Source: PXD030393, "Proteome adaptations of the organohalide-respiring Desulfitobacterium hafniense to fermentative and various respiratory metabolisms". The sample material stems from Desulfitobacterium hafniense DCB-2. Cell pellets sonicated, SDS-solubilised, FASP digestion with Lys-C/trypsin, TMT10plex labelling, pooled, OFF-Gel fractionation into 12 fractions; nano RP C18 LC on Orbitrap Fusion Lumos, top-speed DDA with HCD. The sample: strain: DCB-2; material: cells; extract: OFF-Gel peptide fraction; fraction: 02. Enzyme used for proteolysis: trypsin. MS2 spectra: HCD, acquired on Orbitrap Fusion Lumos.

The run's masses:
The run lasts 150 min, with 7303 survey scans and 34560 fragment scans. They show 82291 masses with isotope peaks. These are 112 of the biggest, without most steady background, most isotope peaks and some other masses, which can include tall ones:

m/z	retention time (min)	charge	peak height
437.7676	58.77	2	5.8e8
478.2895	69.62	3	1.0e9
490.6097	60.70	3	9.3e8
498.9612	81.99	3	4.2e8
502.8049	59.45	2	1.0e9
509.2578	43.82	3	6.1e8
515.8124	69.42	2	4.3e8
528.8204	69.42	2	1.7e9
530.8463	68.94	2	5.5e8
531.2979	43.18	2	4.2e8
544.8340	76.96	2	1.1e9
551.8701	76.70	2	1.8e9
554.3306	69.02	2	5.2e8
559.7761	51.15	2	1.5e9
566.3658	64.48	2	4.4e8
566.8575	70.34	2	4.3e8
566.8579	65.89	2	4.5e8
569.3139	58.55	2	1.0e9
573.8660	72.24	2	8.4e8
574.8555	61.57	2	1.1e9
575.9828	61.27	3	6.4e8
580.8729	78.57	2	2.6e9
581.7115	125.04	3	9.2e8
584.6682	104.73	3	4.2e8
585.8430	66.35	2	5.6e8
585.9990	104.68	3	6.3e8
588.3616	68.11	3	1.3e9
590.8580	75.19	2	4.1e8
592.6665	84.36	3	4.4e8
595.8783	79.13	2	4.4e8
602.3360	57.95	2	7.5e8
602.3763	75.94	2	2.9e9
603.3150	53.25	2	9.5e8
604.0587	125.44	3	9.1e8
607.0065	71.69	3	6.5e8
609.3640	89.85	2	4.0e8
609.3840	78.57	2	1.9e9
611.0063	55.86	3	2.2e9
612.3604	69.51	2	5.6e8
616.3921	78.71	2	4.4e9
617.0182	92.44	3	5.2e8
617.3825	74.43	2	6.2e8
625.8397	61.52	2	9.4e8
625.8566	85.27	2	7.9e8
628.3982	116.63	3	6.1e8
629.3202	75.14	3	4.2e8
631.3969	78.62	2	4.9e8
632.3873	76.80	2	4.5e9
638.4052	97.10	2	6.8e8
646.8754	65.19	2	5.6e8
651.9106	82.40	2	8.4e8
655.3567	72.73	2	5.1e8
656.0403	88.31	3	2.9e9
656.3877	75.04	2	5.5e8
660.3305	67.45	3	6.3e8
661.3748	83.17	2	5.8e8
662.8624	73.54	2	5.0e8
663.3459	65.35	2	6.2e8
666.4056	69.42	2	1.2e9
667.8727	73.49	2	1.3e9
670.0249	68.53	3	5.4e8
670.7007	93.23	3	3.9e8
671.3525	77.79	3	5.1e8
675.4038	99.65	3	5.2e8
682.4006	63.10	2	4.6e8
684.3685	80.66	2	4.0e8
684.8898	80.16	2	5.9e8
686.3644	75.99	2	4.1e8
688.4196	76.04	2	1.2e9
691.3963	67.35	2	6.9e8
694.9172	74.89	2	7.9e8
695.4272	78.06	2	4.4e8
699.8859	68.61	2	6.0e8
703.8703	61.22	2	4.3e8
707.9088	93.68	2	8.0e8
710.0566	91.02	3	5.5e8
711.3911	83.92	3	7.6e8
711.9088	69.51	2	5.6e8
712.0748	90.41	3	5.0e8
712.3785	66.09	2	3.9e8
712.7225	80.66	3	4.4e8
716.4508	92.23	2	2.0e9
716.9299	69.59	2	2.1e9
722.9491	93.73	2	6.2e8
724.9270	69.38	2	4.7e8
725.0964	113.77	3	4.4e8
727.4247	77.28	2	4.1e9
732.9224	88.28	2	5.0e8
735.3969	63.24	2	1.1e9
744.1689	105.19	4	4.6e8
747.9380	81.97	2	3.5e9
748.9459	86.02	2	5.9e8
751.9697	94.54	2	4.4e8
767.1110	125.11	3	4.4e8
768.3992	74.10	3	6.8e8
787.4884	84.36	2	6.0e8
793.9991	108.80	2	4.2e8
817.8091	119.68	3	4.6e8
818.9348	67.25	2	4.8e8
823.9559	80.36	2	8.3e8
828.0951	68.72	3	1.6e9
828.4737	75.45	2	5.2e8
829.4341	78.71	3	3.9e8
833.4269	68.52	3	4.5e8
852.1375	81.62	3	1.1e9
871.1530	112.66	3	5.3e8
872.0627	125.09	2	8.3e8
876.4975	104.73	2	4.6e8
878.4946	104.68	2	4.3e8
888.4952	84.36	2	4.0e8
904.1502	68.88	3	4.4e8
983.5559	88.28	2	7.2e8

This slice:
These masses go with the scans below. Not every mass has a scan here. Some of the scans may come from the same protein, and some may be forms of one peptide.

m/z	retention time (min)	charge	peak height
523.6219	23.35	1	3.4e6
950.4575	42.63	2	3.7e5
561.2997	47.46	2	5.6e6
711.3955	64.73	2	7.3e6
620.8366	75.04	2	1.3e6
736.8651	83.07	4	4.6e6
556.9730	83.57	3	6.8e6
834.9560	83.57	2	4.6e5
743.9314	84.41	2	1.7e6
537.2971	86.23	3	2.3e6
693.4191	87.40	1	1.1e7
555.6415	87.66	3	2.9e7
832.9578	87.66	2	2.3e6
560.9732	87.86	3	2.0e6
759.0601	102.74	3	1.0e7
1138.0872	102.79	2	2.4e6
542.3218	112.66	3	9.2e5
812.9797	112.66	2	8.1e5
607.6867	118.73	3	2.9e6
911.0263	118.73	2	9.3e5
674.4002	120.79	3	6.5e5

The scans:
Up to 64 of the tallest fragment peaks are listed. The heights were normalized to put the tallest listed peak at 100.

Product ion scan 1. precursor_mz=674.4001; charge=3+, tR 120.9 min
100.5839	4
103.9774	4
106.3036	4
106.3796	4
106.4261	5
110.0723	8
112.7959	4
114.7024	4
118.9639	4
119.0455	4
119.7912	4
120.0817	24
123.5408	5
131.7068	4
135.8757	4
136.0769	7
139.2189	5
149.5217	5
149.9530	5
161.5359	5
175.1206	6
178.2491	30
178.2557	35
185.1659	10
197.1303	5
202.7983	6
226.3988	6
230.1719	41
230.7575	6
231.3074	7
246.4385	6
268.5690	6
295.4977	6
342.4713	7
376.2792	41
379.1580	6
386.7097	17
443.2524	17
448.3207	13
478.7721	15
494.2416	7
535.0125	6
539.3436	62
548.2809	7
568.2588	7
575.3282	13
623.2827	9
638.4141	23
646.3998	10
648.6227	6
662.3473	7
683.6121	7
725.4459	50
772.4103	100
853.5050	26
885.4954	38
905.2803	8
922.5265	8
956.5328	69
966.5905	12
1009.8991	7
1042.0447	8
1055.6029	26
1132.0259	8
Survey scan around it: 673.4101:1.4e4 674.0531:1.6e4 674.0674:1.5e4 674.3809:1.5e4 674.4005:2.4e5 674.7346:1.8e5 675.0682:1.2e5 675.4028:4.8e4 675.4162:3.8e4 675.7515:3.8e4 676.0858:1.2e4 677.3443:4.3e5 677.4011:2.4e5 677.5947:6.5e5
Match: (tmt)-AGEADVLAVIQSVYK(tmt)
Certainty: firm, 99%
Ions assigned:
- 136.0769: immonium Y
- 230.1719: cleaved tag
- 376.2792: y1
- 539.3436: y2
- 638.4141: y3
- 725.4459: y4
- 772.4103: b6
- 853.5050: y5
- 885.4954: b7
- 956.5328: b8
- 966.5905: y6
- 1055.6029: b9

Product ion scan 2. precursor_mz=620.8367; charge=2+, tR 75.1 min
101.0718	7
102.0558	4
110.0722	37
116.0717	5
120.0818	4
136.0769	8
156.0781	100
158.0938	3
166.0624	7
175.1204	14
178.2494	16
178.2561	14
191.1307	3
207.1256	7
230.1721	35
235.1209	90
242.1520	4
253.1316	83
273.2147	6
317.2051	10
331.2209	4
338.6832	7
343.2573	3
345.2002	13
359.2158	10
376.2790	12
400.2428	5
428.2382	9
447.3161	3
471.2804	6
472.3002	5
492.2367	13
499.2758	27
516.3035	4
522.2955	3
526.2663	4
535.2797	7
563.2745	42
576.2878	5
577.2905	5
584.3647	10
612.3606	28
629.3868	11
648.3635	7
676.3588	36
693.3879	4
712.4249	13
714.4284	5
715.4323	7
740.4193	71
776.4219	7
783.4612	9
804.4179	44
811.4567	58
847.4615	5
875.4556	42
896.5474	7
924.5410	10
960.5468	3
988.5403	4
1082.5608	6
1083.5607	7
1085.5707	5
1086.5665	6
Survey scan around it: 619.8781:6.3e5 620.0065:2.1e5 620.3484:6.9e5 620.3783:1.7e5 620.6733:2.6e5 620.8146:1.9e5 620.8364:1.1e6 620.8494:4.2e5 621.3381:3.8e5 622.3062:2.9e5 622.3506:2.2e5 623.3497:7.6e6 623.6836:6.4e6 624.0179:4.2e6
Match: (tmt)-DM(ox)ALQALPH
Certainty: firm, 99%
Ions assigned:
- 101.0718: immonium Q
- 110.0722: immonium H
- 156.0781: y1
- 230.1721: cleaved tag
- 235.1209: y2-18
- 242.1520: internal LQ
- 253.1316: y2
- 317.2051: a1
- 345.2002: b1
- 428.2382: b2-64
- 492.2367: b2
- 499.2758: b3-64
- 535.2797: a3
- 563.2745: b3
- 612.3606: b4-64
- 648.3635: a4
- 676.3588: b4
- 740.4193: b5-64
- 776.4219: a5
- 804.4179: b5
- 811.4567: b6-64
- 847.4615: a6
- 875.4556: b6
- 924.5410: b7-64
- 960.5468: a7
- 988.5403: b7

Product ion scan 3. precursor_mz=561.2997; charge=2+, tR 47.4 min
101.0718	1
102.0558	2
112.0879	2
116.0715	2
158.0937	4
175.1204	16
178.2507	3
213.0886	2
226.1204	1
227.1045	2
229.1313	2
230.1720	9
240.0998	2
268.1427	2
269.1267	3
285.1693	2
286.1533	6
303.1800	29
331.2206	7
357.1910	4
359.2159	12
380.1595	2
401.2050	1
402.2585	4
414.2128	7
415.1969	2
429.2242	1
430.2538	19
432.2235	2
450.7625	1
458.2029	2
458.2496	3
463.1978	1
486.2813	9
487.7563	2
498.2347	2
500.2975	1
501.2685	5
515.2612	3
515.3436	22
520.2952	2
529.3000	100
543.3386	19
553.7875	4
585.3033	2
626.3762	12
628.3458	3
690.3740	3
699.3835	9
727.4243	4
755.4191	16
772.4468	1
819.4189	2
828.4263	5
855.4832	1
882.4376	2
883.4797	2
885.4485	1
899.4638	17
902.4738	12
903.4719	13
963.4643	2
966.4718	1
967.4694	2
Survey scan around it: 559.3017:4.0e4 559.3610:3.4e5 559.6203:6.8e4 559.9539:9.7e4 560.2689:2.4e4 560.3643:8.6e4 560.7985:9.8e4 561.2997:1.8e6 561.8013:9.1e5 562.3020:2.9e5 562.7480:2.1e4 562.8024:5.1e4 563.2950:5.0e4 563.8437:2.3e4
Match: (tmt)-EAIM(ox)EQR
Certainty: firm, 99%
Ions assigned:
- 101.0718: immonium Q
- 102.0558: immonium E
- 112.0879: immonium R-17
- 158.0937: y1-17
- 175.1204: y1
- 230.1720: cleaved tag
- 285.1693: y2-18
- 286.1533: y2-17
- 303.1800: y2
- 331.2206: a1
- 359.2159: b1
- 402.2585: a2
- 414.2128: y3-18
- 415.1969: y3-17
- 430.2538: b2
- 432.2235: y3
- 515.2612: y4-64
- 515.3436: a3
- 529.3000: parent-64^2+
- 543.3386: b3
- 626.3762: b4-64
- 628.3458: y5-64
- 690.3740: b4
- 699.3835: y6-64
- 755.4191: b5-64
- 819.4189: b5
- 883.4797: b6-64

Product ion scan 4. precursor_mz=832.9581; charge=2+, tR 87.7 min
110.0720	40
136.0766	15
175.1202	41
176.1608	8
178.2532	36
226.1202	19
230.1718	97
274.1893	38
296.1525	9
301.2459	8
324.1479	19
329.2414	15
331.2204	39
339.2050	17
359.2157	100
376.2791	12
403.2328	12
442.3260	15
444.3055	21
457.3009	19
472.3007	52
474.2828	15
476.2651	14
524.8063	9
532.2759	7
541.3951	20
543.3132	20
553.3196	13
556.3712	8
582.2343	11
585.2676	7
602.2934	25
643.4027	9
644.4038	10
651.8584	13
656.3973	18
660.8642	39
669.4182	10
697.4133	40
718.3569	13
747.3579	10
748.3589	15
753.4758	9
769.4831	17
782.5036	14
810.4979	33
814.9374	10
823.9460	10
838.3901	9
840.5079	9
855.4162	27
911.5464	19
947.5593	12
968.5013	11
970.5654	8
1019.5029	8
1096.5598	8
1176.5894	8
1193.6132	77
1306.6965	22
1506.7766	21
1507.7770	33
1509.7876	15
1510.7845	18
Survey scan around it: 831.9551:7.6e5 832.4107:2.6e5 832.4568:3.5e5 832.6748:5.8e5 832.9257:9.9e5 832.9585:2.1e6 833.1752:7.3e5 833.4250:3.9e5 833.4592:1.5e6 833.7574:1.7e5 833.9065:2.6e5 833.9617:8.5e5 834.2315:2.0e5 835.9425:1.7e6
Match: (tmt)-ELPQIHWEEVR
Certainty: firm, 99%
Ions assigned:
- 110.0720: immonium H
- 175.1202: y1
- 226.1202: internal PQ
- 230.1718: cleaved tag
- 274.1893: y2
- 296.1525: internal HW-28
- 324.1479: internal HW
- 331.2204: a1
- 339.2050: internal LPQ
- 359.2157: b1
- 403.2328: y3
- 444.3055: a2
- 472.3007: b2
- 474.2828: b6^2+
- 476.2651: internal PQIH
- 532.2759: y4
- 582.2343: internal HWEE
- 669.4182: a4
- 697.4133: b4
- 718.3569: y5
- 782.5036: a5
- 810.4979: b5
- 823.9460: parent-18^2+
- 838.3901: y6-17
- 855.4162: y6
- 947.5593: b6
- 968.5013: y7
- 1096.5598: y8
- 1176.5894: y9-17
- 1193.6132: y9
- 1306.6965: y10

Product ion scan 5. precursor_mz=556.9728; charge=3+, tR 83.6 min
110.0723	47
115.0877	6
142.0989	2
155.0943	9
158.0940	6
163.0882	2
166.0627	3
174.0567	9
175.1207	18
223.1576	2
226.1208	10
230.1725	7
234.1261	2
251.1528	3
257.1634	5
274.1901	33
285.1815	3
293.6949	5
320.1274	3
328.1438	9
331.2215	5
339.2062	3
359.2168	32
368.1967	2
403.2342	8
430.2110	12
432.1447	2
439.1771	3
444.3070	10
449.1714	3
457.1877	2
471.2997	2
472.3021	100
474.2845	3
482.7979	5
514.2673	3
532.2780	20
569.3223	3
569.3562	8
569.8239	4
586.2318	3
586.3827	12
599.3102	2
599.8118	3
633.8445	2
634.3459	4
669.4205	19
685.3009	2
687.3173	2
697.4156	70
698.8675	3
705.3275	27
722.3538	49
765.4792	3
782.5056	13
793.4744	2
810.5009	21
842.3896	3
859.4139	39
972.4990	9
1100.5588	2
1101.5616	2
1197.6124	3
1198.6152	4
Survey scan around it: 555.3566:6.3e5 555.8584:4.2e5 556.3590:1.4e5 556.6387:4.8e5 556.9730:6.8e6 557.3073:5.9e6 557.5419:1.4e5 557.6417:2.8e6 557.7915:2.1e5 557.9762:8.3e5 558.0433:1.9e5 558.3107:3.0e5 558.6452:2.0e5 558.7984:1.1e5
Compared with scan 4, this peptide measures about 3.99 Da heavier. The peaks in common include that scan's b2, b4, b5, b6^2+, y1, y2, y3 and y4. Shifted by that mass: scan 4's y5 to 722.3538, y6 to 859.4139, y7 to 972.4990, y8 to 1100.5588, y9 to 1197.6124.
Match: (tmt)-ELPQIHW(kyn)EEVR
Certainty: good, 90%
Ions assigned:
- 110.0723: immonium H
- 158.0940: y1-17
- 175.1207: y1
- 223.1576: internal IH-28
- 226.1208: internal PQ
- 230.1725: cleaved tag
- 251.1528: internal IH
- 257.1634: y2-17
- 274.1901: y2
- 320.1274: internal W(kyn)E
- 328.1438: internal HW(kyn)
- 331.2215: a1
- 339.2062: internal LPQ
- 359.2168: b1
- 403.2342: y3
- 430.2110: y6^2+
- 439.1771: internal HW(kyn)E-18
- 444.3070: a2
- 449.1714: internal W(kyn)EE
- 457.1877: internal HW(kyn)E
- 472.3021: b2
- 474.2845: b6^2+
- 514.2673: y4-18
- 532.2780: y4
- 569.3223: b7^2+
- 569.3562: b3
- 569.8239: b7^2+ 13C
- 586.2318: internal HW(kyn)EE
- 599.3102: y9^2+
- 599.8118: y9^2+ 13C
- 633.8445: b8^2+
- 669.4205: a4
- 697.4156: b4
- 705.3275: y5-17
- 722.3538: y5
- 782.5056: a5
- 793.4744: b5-17
- 810.5009: b5
- 842.3896: y6-17
- 859.4139: y6
- 972.4990: y7
- 1100.5588: y8
- 1101.5616: y8 13C
- 1197.6124: y9
- 1198.6152: y9 13C

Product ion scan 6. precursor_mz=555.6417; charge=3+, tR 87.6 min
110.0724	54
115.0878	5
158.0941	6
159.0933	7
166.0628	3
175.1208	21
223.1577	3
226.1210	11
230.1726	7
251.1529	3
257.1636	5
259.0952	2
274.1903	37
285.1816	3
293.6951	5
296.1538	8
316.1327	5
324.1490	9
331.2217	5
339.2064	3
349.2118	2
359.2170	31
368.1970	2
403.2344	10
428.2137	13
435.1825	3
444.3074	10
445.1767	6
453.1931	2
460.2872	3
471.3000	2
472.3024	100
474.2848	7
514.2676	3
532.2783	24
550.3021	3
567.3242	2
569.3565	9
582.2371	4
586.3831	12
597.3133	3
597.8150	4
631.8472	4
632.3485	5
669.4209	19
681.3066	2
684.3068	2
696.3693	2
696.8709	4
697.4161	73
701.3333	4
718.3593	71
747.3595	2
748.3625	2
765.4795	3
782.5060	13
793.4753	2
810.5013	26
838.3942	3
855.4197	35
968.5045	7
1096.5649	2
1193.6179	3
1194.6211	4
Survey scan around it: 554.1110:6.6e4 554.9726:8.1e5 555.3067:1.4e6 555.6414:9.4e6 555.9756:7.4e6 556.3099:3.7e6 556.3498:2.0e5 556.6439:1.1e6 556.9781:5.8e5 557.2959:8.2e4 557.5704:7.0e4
Same neutral mass as scan 4, in a different charge state and at about the same time. Shared peaks include that scan's y2, y3, y4, y5, y6, y7, y8 and y9.
Match: (tmt)-ELPQIHWEEVR
Certainty: firm, 99%
Ions assigned:
- 110.0724: immonium H
- 158.0941: y1-17
- 159.0933: immonium W
- 175.1208: y1
- 223.1577: internal IH-28
- 226.1210: internal PQ
- 230.1726: cleaved tag
- 251.1529: internal IH
- 257.1636: y2-17
- 259.0952: internal EE
- 274.1903: y2
- 296.1538: internal HW-28
- 316.1327: internal WE
- 324.1490: internal HW
- 331.2217: a1
- 339.2064: internal LPQ
- 359.2170: b1
- 403.2344: y3
- 428.2137: y6^2+
- 435.1825: internal HWE-18
- 444.3074: a2
- 445.1767: internal WEE
- 453.1931: internal HWE
- 472.3024: b2
- 474.2848: b6^2+
- 514.2676: y4-18
- 532.2783: y4
- 567.3242: b7^2+
- 569.3565: b3
- 582.2371: internal HWEE
- 597.3133: y9^2+
- 631.8472: b8^2+
- 632.3485: b8^2+ 13C
- 669.4209: a4
- 696.3693: b9^2+
- 697.4161: b4
- 701.3333: y5-17
- 718.3593: y5
- 782.5060: a5
- 793.4753: b5-17
- 810.5013: b5
- 838.3942: y6-17
- 855.4197: y6
- 968.5045: y7
- 1096.5649: y8
- 1193.6179: y9
- 1194.6211: y9 13C

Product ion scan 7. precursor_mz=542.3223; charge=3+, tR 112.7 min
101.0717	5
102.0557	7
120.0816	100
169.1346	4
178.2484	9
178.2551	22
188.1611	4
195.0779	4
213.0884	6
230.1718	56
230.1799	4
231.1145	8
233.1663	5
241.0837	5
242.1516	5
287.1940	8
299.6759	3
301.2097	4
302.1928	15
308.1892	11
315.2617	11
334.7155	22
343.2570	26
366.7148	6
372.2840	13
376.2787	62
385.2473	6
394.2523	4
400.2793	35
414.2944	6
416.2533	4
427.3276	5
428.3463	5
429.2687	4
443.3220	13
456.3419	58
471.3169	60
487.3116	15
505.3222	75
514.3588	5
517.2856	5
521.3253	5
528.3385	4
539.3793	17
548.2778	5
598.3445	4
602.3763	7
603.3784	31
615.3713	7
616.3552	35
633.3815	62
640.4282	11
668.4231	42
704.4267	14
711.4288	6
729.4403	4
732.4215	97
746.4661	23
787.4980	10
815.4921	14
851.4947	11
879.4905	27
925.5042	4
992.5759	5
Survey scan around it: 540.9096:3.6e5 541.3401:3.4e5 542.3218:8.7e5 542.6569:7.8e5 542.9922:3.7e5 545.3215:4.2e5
Match: (tmt)-LLM(ox)EFLQEK(tmt)
Certainty: firm, 99%
Ions assigned:
- 101.0717: immonium Q
- 102.0557: immonium E
- 120.0816: immonium F
- 230.1718: cleaved tag
- 242.1516: internal LQ
- 308.1892: y3-18^2+
- 315.2617: a1
- 343.2570: b1
- 376.2787: y1
- 428.3463: a2
- 456.3419: b2
- 487.3116: y2-18
- 505.3222: y2
- 539.3793: b3-64
- 603.3784: b3
- 615.3713: y3-18
- 616.3552: y3-17
- 633.3815: y3
- 668.4231: b4-64
- 704.4267: a4
- 729.4403: y4-17
- 732.4215: b4
- 746.4661: y4
- 815.4921: b5-64
- 851.4947: a5
- 879.4905: b5
- 992.5759: b6

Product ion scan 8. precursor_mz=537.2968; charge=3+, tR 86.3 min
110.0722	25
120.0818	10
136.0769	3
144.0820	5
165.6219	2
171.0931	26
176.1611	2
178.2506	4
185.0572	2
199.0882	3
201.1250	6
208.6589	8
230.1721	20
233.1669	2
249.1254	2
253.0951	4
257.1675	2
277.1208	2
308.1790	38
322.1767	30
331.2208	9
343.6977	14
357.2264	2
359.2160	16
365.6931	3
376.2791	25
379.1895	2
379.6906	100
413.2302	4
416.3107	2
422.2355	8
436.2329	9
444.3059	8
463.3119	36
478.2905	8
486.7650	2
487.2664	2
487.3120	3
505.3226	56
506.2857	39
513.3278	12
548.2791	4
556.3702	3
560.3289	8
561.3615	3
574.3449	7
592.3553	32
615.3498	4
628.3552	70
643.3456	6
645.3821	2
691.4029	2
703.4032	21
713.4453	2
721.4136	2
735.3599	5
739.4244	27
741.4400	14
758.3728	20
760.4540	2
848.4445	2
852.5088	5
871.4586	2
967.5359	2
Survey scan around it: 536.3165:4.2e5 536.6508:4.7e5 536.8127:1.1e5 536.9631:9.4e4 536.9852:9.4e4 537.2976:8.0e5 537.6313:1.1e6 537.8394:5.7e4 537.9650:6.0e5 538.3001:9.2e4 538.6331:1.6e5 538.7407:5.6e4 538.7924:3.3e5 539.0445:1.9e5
Match: (tmt)-EFHDLFESK(tmt)
Certainty: firm, 99%
Ions assigned:
- 110.0722: immonium H
- 120.0818: immonium F
- 230.1721: cleaved tag
- 249.1254: internal FE-28
- 253.0951: internal HD
- 277.1208: internal FE
- 322.1767: b3^2+
- 331.2208: a1
- 359.2160: b1
- 376.2791: y1
- 379.6906: b4^2+
- 436.2329: b5^2+
- 463.3119: y2
- 478.2905: a2
- 506.2857: b2
- 574.3449: y3-18
- 592.3553: y3
- 615.3498: a3
- 643.3456: b3
- 721.4136: y4-18
- 739.4244: y4
- 758.3728: b4
- 852.5088: y5
- 871.4586: b5
- 967.5359: y6

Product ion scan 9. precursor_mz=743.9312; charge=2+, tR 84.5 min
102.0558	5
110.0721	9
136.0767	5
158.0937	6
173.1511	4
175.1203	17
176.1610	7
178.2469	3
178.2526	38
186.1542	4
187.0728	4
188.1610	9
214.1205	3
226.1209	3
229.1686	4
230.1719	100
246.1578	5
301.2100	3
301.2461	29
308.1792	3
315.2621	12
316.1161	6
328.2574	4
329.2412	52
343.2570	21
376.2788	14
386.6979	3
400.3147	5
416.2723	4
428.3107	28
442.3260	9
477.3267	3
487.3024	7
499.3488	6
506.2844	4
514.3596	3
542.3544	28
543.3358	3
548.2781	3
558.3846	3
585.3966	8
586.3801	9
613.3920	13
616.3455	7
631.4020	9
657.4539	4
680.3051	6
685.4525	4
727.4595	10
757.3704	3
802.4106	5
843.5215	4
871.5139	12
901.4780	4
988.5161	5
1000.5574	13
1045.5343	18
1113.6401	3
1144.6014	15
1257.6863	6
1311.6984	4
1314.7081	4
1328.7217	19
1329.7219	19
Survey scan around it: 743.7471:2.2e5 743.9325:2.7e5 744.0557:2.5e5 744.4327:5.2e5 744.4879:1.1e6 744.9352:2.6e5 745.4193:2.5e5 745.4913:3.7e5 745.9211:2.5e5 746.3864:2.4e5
Match: (tmt)-LVGSVGEELQAR
Certainty: firm, 99%
Ions assigned:
- 102.0558: immonium E
- 158.0937: y1-17
- 175.1203: y1
- 230.1719: cleaved tag
- 246.1578: y2
- 315.2621: a1
- 316.1161: internal GEE
- 343.2570: b1
- 442.3260: b2
- 487.3024: y4
- 499.3488: b3
- 558.3846: a4
- 586.3801: b4
- 616.3455: y5
- 657.4539: a5
- 685.4525: b5
- 802.4106: y7
- 843.5215: a7
- 871.5139: b7
- 901.4780: y8
- 988.5161: y9
- 1000.5574: b8
- 1045.5343: y10
- 1113.6401: b9
- 1144.6014: y11

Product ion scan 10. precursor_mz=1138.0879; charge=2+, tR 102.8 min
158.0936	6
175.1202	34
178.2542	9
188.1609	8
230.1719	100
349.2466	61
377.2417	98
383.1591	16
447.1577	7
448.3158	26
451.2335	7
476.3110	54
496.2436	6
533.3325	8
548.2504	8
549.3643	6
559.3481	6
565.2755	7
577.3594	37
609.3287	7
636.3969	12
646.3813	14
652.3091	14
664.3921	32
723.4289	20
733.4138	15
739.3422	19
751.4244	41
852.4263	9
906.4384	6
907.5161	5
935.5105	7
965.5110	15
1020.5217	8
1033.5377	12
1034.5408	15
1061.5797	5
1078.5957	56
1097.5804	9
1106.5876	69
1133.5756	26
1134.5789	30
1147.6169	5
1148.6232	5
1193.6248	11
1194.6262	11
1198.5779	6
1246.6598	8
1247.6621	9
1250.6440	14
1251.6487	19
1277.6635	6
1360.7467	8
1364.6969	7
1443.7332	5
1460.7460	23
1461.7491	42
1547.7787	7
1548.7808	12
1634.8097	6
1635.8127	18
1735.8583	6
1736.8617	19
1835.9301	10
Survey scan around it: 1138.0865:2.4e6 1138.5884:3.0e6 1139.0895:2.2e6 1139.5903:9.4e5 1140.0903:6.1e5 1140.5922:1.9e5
Match: (tmt)-FVTSSPSM(ox)DILISSNFER
Certainty: firm, 98%
Ions assigned:
- 158.0936: y1-17
- 175.1202: y1
- 230.1719: cleaved tag
- 349.2466: a1
- 377.2417: b1
- 447.1577: internal PSM(ox)D
- 448.3158: a2
- 451.2335: y3
- 476.3110: b2
- 548.2504: y4-17
- 549.3643: a3
- 559.3481: b3-18
- 565.2755: y4
- 577.3594: b3
- 636.3969: a4
- 646.3813: b4-18
- 652.3091: y5
- 664.3921: b4
- 723.4289: a5
- 733.4138: b5-18
- 739.3422: y6
- 751.4244: b5
- 852.4263: y7
- 907.5161: a7
- 935.5105: b7
- 965.5110: y8
- 1061.5797: y9-17
- 1078.5957: y9
- 1133.5756: b9-64
- 1134.5789: b9-64 13C
- 1193.6248: y10
- 1194.6262: y10 13C
- 1246.6598: b10-64
- 1247.6621: b10-64 13C
- 1460.7460: y13-64
- 1547.7787: y14-64
- 1548.7808: y14-64 13C
- 1634.8097: y15-64
- 1735.8583: y16-64

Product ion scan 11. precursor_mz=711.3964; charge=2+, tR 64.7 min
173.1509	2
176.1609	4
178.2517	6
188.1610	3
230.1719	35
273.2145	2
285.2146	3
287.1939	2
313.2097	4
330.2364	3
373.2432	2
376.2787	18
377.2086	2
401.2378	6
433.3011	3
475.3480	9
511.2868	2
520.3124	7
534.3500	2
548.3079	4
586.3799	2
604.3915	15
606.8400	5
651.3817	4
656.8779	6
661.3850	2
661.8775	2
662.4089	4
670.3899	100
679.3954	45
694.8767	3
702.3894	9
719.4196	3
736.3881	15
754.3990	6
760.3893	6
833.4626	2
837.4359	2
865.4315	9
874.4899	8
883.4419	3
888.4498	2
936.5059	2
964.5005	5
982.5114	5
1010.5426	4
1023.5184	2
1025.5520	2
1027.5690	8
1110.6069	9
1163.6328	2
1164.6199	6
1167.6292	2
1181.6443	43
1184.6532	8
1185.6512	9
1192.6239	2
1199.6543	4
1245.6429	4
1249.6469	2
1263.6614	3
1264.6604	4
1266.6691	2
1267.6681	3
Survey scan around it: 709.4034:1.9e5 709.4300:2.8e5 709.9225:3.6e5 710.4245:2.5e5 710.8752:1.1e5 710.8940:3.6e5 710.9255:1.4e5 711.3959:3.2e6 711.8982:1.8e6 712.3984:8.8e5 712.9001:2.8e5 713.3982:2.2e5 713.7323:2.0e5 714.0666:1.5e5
Match: (tmt)-GNFPDQTGK(tmt)
Certainty: good, 90%
Ions assigned:
- 230.1719: cleaved tag
- 287.1939: b1
- 373.2432: a2
- 376.2787: y1
- 401.2378: b2
- 433.3011: y2
- 511.2868: y7^2+
- 520.3124: a3
- 534.3500: y3
- 548.3079: b3
- 662.4089: y4
- 702.3894: parent-18^2+
- 760.3893: b5
- 874.4899: y6
- 888.4498: b6

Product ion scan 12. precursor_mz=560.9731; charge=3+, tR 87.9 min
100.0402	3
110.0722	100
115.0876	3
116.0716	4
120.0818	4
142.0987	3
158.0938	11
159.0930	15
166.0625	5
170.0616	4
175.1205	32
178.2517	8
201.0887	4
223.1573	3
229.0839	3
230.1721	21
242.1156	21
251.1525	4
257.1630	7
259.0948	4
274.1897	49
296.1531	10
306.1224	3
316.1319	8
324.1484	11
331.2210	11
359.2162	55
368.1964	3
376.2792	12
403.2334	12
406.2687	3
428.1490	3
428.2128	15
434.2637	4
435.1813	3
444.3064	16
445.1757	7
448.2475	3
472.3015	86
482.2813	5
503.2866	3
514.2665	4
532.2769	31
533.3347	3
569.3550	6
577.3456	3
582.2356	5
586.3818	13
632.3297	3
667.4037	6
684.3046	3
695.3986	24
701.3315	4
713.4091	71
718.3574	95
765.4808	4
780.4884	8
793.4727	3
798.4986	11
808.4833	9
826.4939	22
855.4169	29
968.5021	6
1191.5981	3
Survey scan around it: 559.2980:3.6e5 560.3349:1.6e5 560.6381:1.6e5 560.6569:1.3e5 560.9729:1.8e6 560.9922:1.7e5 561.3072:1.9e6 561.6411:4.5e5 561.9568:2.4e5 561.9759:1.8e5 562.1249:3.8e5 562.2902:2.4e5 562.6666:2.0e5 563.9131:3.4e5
Against scan 6, this peptide measures about 15.99 Da heavier. The peaks in common include scan 6's y1, y2, y3, y4, y5, y6, y6^2+ and y7. Shifted by that mass, divided by the ion's charge: that scan's b4 to 713.4091, b5 to 826.4939, b6^2+ to 482.2813.
Match: (tmt)-ELP(ox)QIHWEEVR
Certainty: tentative, 50%
Ions assigned:
- 110.0722: immonium H
- 158.0938: y1-17
- 159.0930: immonium W
- 175.1205: y1
- 223.1573: internal IH-28
- 230.1721: cleaved tag
- 242.1156: internal P(ox)Q
- 251.1525: internal IH
- 257.1630: y2-17
- 259.0948: internal EE
- 274.1897: y2
- 296.1531: internal HW-28
- 316.1319: internal WE
- 324.1484: internal HW
- 331.2210: a1
- 359.2162: b1
- 403.2334: y3
- 428.2128: y6^2+
- 444.3064: a2
- 445.1757: internal WEE
- 472.3015: b2
- 482.2813: b6^2+
- 514.2665: y4-18
- 532.2769: y4
- 582.2356: internal HWEE
- 695.3986: b4-18
- 701.3315: y5-17
- 713.4091: b4
- 718.3574: y5
- 798.4986: a5
- 808.4833: b5-18
- 826.4939: b5
- 855.4169: y6
- 968.5021: y7
- 1191.5981: y9-18

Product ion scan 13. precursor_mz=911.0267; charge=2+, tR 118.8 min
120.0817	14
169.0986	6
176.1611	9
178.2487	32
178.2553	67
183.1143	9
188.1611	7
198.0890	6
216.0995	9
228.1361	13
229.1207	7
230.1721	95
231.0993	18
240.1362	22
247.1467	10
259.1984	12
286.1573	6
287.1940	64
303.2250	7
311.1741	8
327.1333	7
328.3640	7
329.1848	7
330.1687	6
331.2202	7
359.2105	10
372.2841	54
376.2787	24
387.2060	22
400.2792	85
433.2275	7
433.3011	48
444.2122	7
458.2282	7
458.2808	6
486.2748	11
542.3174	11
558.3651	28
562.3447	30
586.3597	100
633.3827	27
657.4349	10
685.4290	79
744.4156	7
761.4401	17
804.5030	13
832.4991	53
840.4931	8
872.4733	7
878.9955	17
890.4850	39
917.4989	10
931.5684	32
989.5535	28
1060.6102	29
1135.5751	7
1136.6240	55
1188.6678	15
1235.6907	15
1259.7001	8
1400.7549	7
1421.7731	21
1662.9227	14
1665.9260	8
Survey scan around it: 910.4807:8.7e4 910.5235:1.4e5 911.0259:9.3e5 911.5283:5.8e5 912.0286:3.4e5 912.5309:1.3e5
Match: (tmt)-GIWVFVEQAEGK(tmt)
Certainty: firm, 99%
Ions assigned:
- 120.0817: immonium F
- 229.1207: internal VE
- 230.1721: cleaved tag
- 247.1467: internal VF
- 259.1984: a1
- 286.1573: internal WV
- 287.1940: b1
- 372.2841: a2
- 376.2787: y1
- 400.2792: b2
- 433.2275: internal WVF
- 433.3011: y2
- 486.2748: y7-18^2+
- 558.3651: a3
- 562.3447: y3
- 586.3597: b3
- 633.3827: y4
- 657.4349: a4
- 685.4290: b4
- 744.4156: y5-17
- 761.4401: y5
- 804.5030: a5
- 832.4991: b5
- 872.4733: y6-18
- 890.4850: y6
- 931.5684: b6
- 989.5535: y7
- 1060.6102: b7
- 1136.6240: y8
- 1188.6678: b8
- 1235.6907: y9
- 1259.7001: b9
- 1421.7731: y10

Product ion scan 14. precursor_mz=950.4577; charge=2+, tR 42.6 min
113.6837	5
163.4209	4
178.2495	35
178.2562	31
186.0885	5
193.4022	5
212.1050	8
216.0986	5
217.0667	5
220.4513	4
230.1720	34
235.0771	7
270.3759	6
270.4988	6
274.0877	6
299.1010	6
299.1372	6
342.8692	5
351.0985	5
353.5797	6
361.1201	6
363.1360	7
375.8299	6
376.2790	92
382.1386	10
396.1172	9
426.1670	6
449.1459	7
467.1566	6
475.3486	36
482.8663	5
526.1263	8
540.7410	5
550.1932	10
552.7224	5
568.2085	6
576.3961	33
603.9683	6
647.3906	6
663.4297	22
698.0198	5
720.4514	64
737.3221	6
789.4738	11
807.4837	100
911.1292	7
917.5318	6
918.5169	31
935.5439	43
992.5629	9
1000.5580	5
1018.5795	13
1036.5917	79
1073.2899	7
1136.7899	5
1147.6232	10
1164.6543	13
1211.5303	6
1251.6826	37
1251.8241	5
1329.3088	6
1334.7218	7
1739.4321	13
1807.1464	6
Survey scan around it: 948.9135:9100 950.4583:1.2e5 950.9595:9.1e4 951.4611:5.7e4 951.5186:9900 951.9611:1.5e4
Match: no peptide assigned

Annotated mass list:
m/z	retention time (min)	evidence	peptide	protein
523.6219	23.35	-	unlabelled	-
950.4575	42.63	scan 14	unlabelled	-
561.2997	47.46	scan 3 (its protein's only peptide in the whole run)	(tmt)-EAIM(ox)EQR	Smf/DprA SLOG domain-containing protein (B8FVV3) (rests on one peptide)
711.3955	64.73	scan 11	(tmt)-GNFPDQTGK(tmt)	Threonine synthase (B8G015)
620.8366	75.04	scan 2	(tmt)-DM(ox)ALQALPH	Threonine synthase (B8G015)
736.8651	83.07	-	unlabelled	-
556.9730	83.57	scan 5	(tmt)-ELPQIHW(kyn)EEVR	Threonine synthase (B8G015)
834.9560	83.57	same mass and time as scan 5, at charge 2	(tmt)-ELPQIHW(kyn)EEVR	Threonine synthase (B8G015)
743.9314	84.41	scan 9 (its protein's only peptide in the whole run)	(tmt)-LVGSVGEELQAR	Glycine cleavage T protein (Aminomethyl transferase) (B8G0W8) (rests on one peptide)
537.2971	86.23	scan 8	(tmt)-EFHDLFESK(tmt)	C_GCAxxG_C_C family protein (B8FRN7)
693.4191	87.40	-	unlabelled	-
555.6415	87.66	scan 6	(tmt)-ELPQIHWEEVR	Threonine synthase (B8G015)
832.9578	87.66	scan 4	(tmt)-ELPQIHWEEVR	Threonine synthase (B8G015)
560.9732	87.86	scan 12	(tmt)-ELP(ox)QIHWEEVR (uncertain)	Threonine synthase (B8G015), if the peptide is right
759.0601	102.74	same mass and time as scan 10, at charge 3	(tmt)-FVTSSPSM(ox)DILISSNFER	Threonine synthase (B8G015)
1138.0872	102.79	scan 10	(tmt)-FVTSSPSM(ox)DILISSNFER	Threonine synthase (B8G015)
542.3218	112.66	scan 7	(tmt)-LLM(ox)EFLQEK(tmt)	C_GCAxxG_C_C family protein (B8FRN7)
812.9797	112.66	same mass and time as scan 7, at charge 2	(tmt)-LLM(ox)EFLQEK(tmt)	C_GCAxxG_C_C family protein (B8FRN7)
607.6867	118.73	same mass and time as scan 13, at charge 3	(tmt)-GIWVFVEQAEGK(tmt)	Electron transfer flavoprotein alpha/beta-subunit (B8FXG5)
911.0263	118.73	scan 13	(tmt)-GIWVFVEQAEGK(tmt)	Electron transfer flavoprotein alpha/beta-subunit (B8FXG5)
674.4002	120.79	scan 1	(tmt)-AGEADVLAVIQSVYK(tmt)	Threonine synthase (B8G015)

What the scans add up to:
- Scans 1, 2, 4, 5, 6, 10 and 11: 5 peptides of Threonine synthase (Dhaf_3053, B8G015). These scans cover residues 8-16, 34-44, 109-117, 310-327 and 372-386 of its 494 residues. Scan 12 may belong here too.
- Scans 7 and 8: 2 peptides of C_GCAxxG_C_C family protein (Dhaf_3781, B8FRN7). These scans cover residues 92-100 and 133-141 of its 146 residues.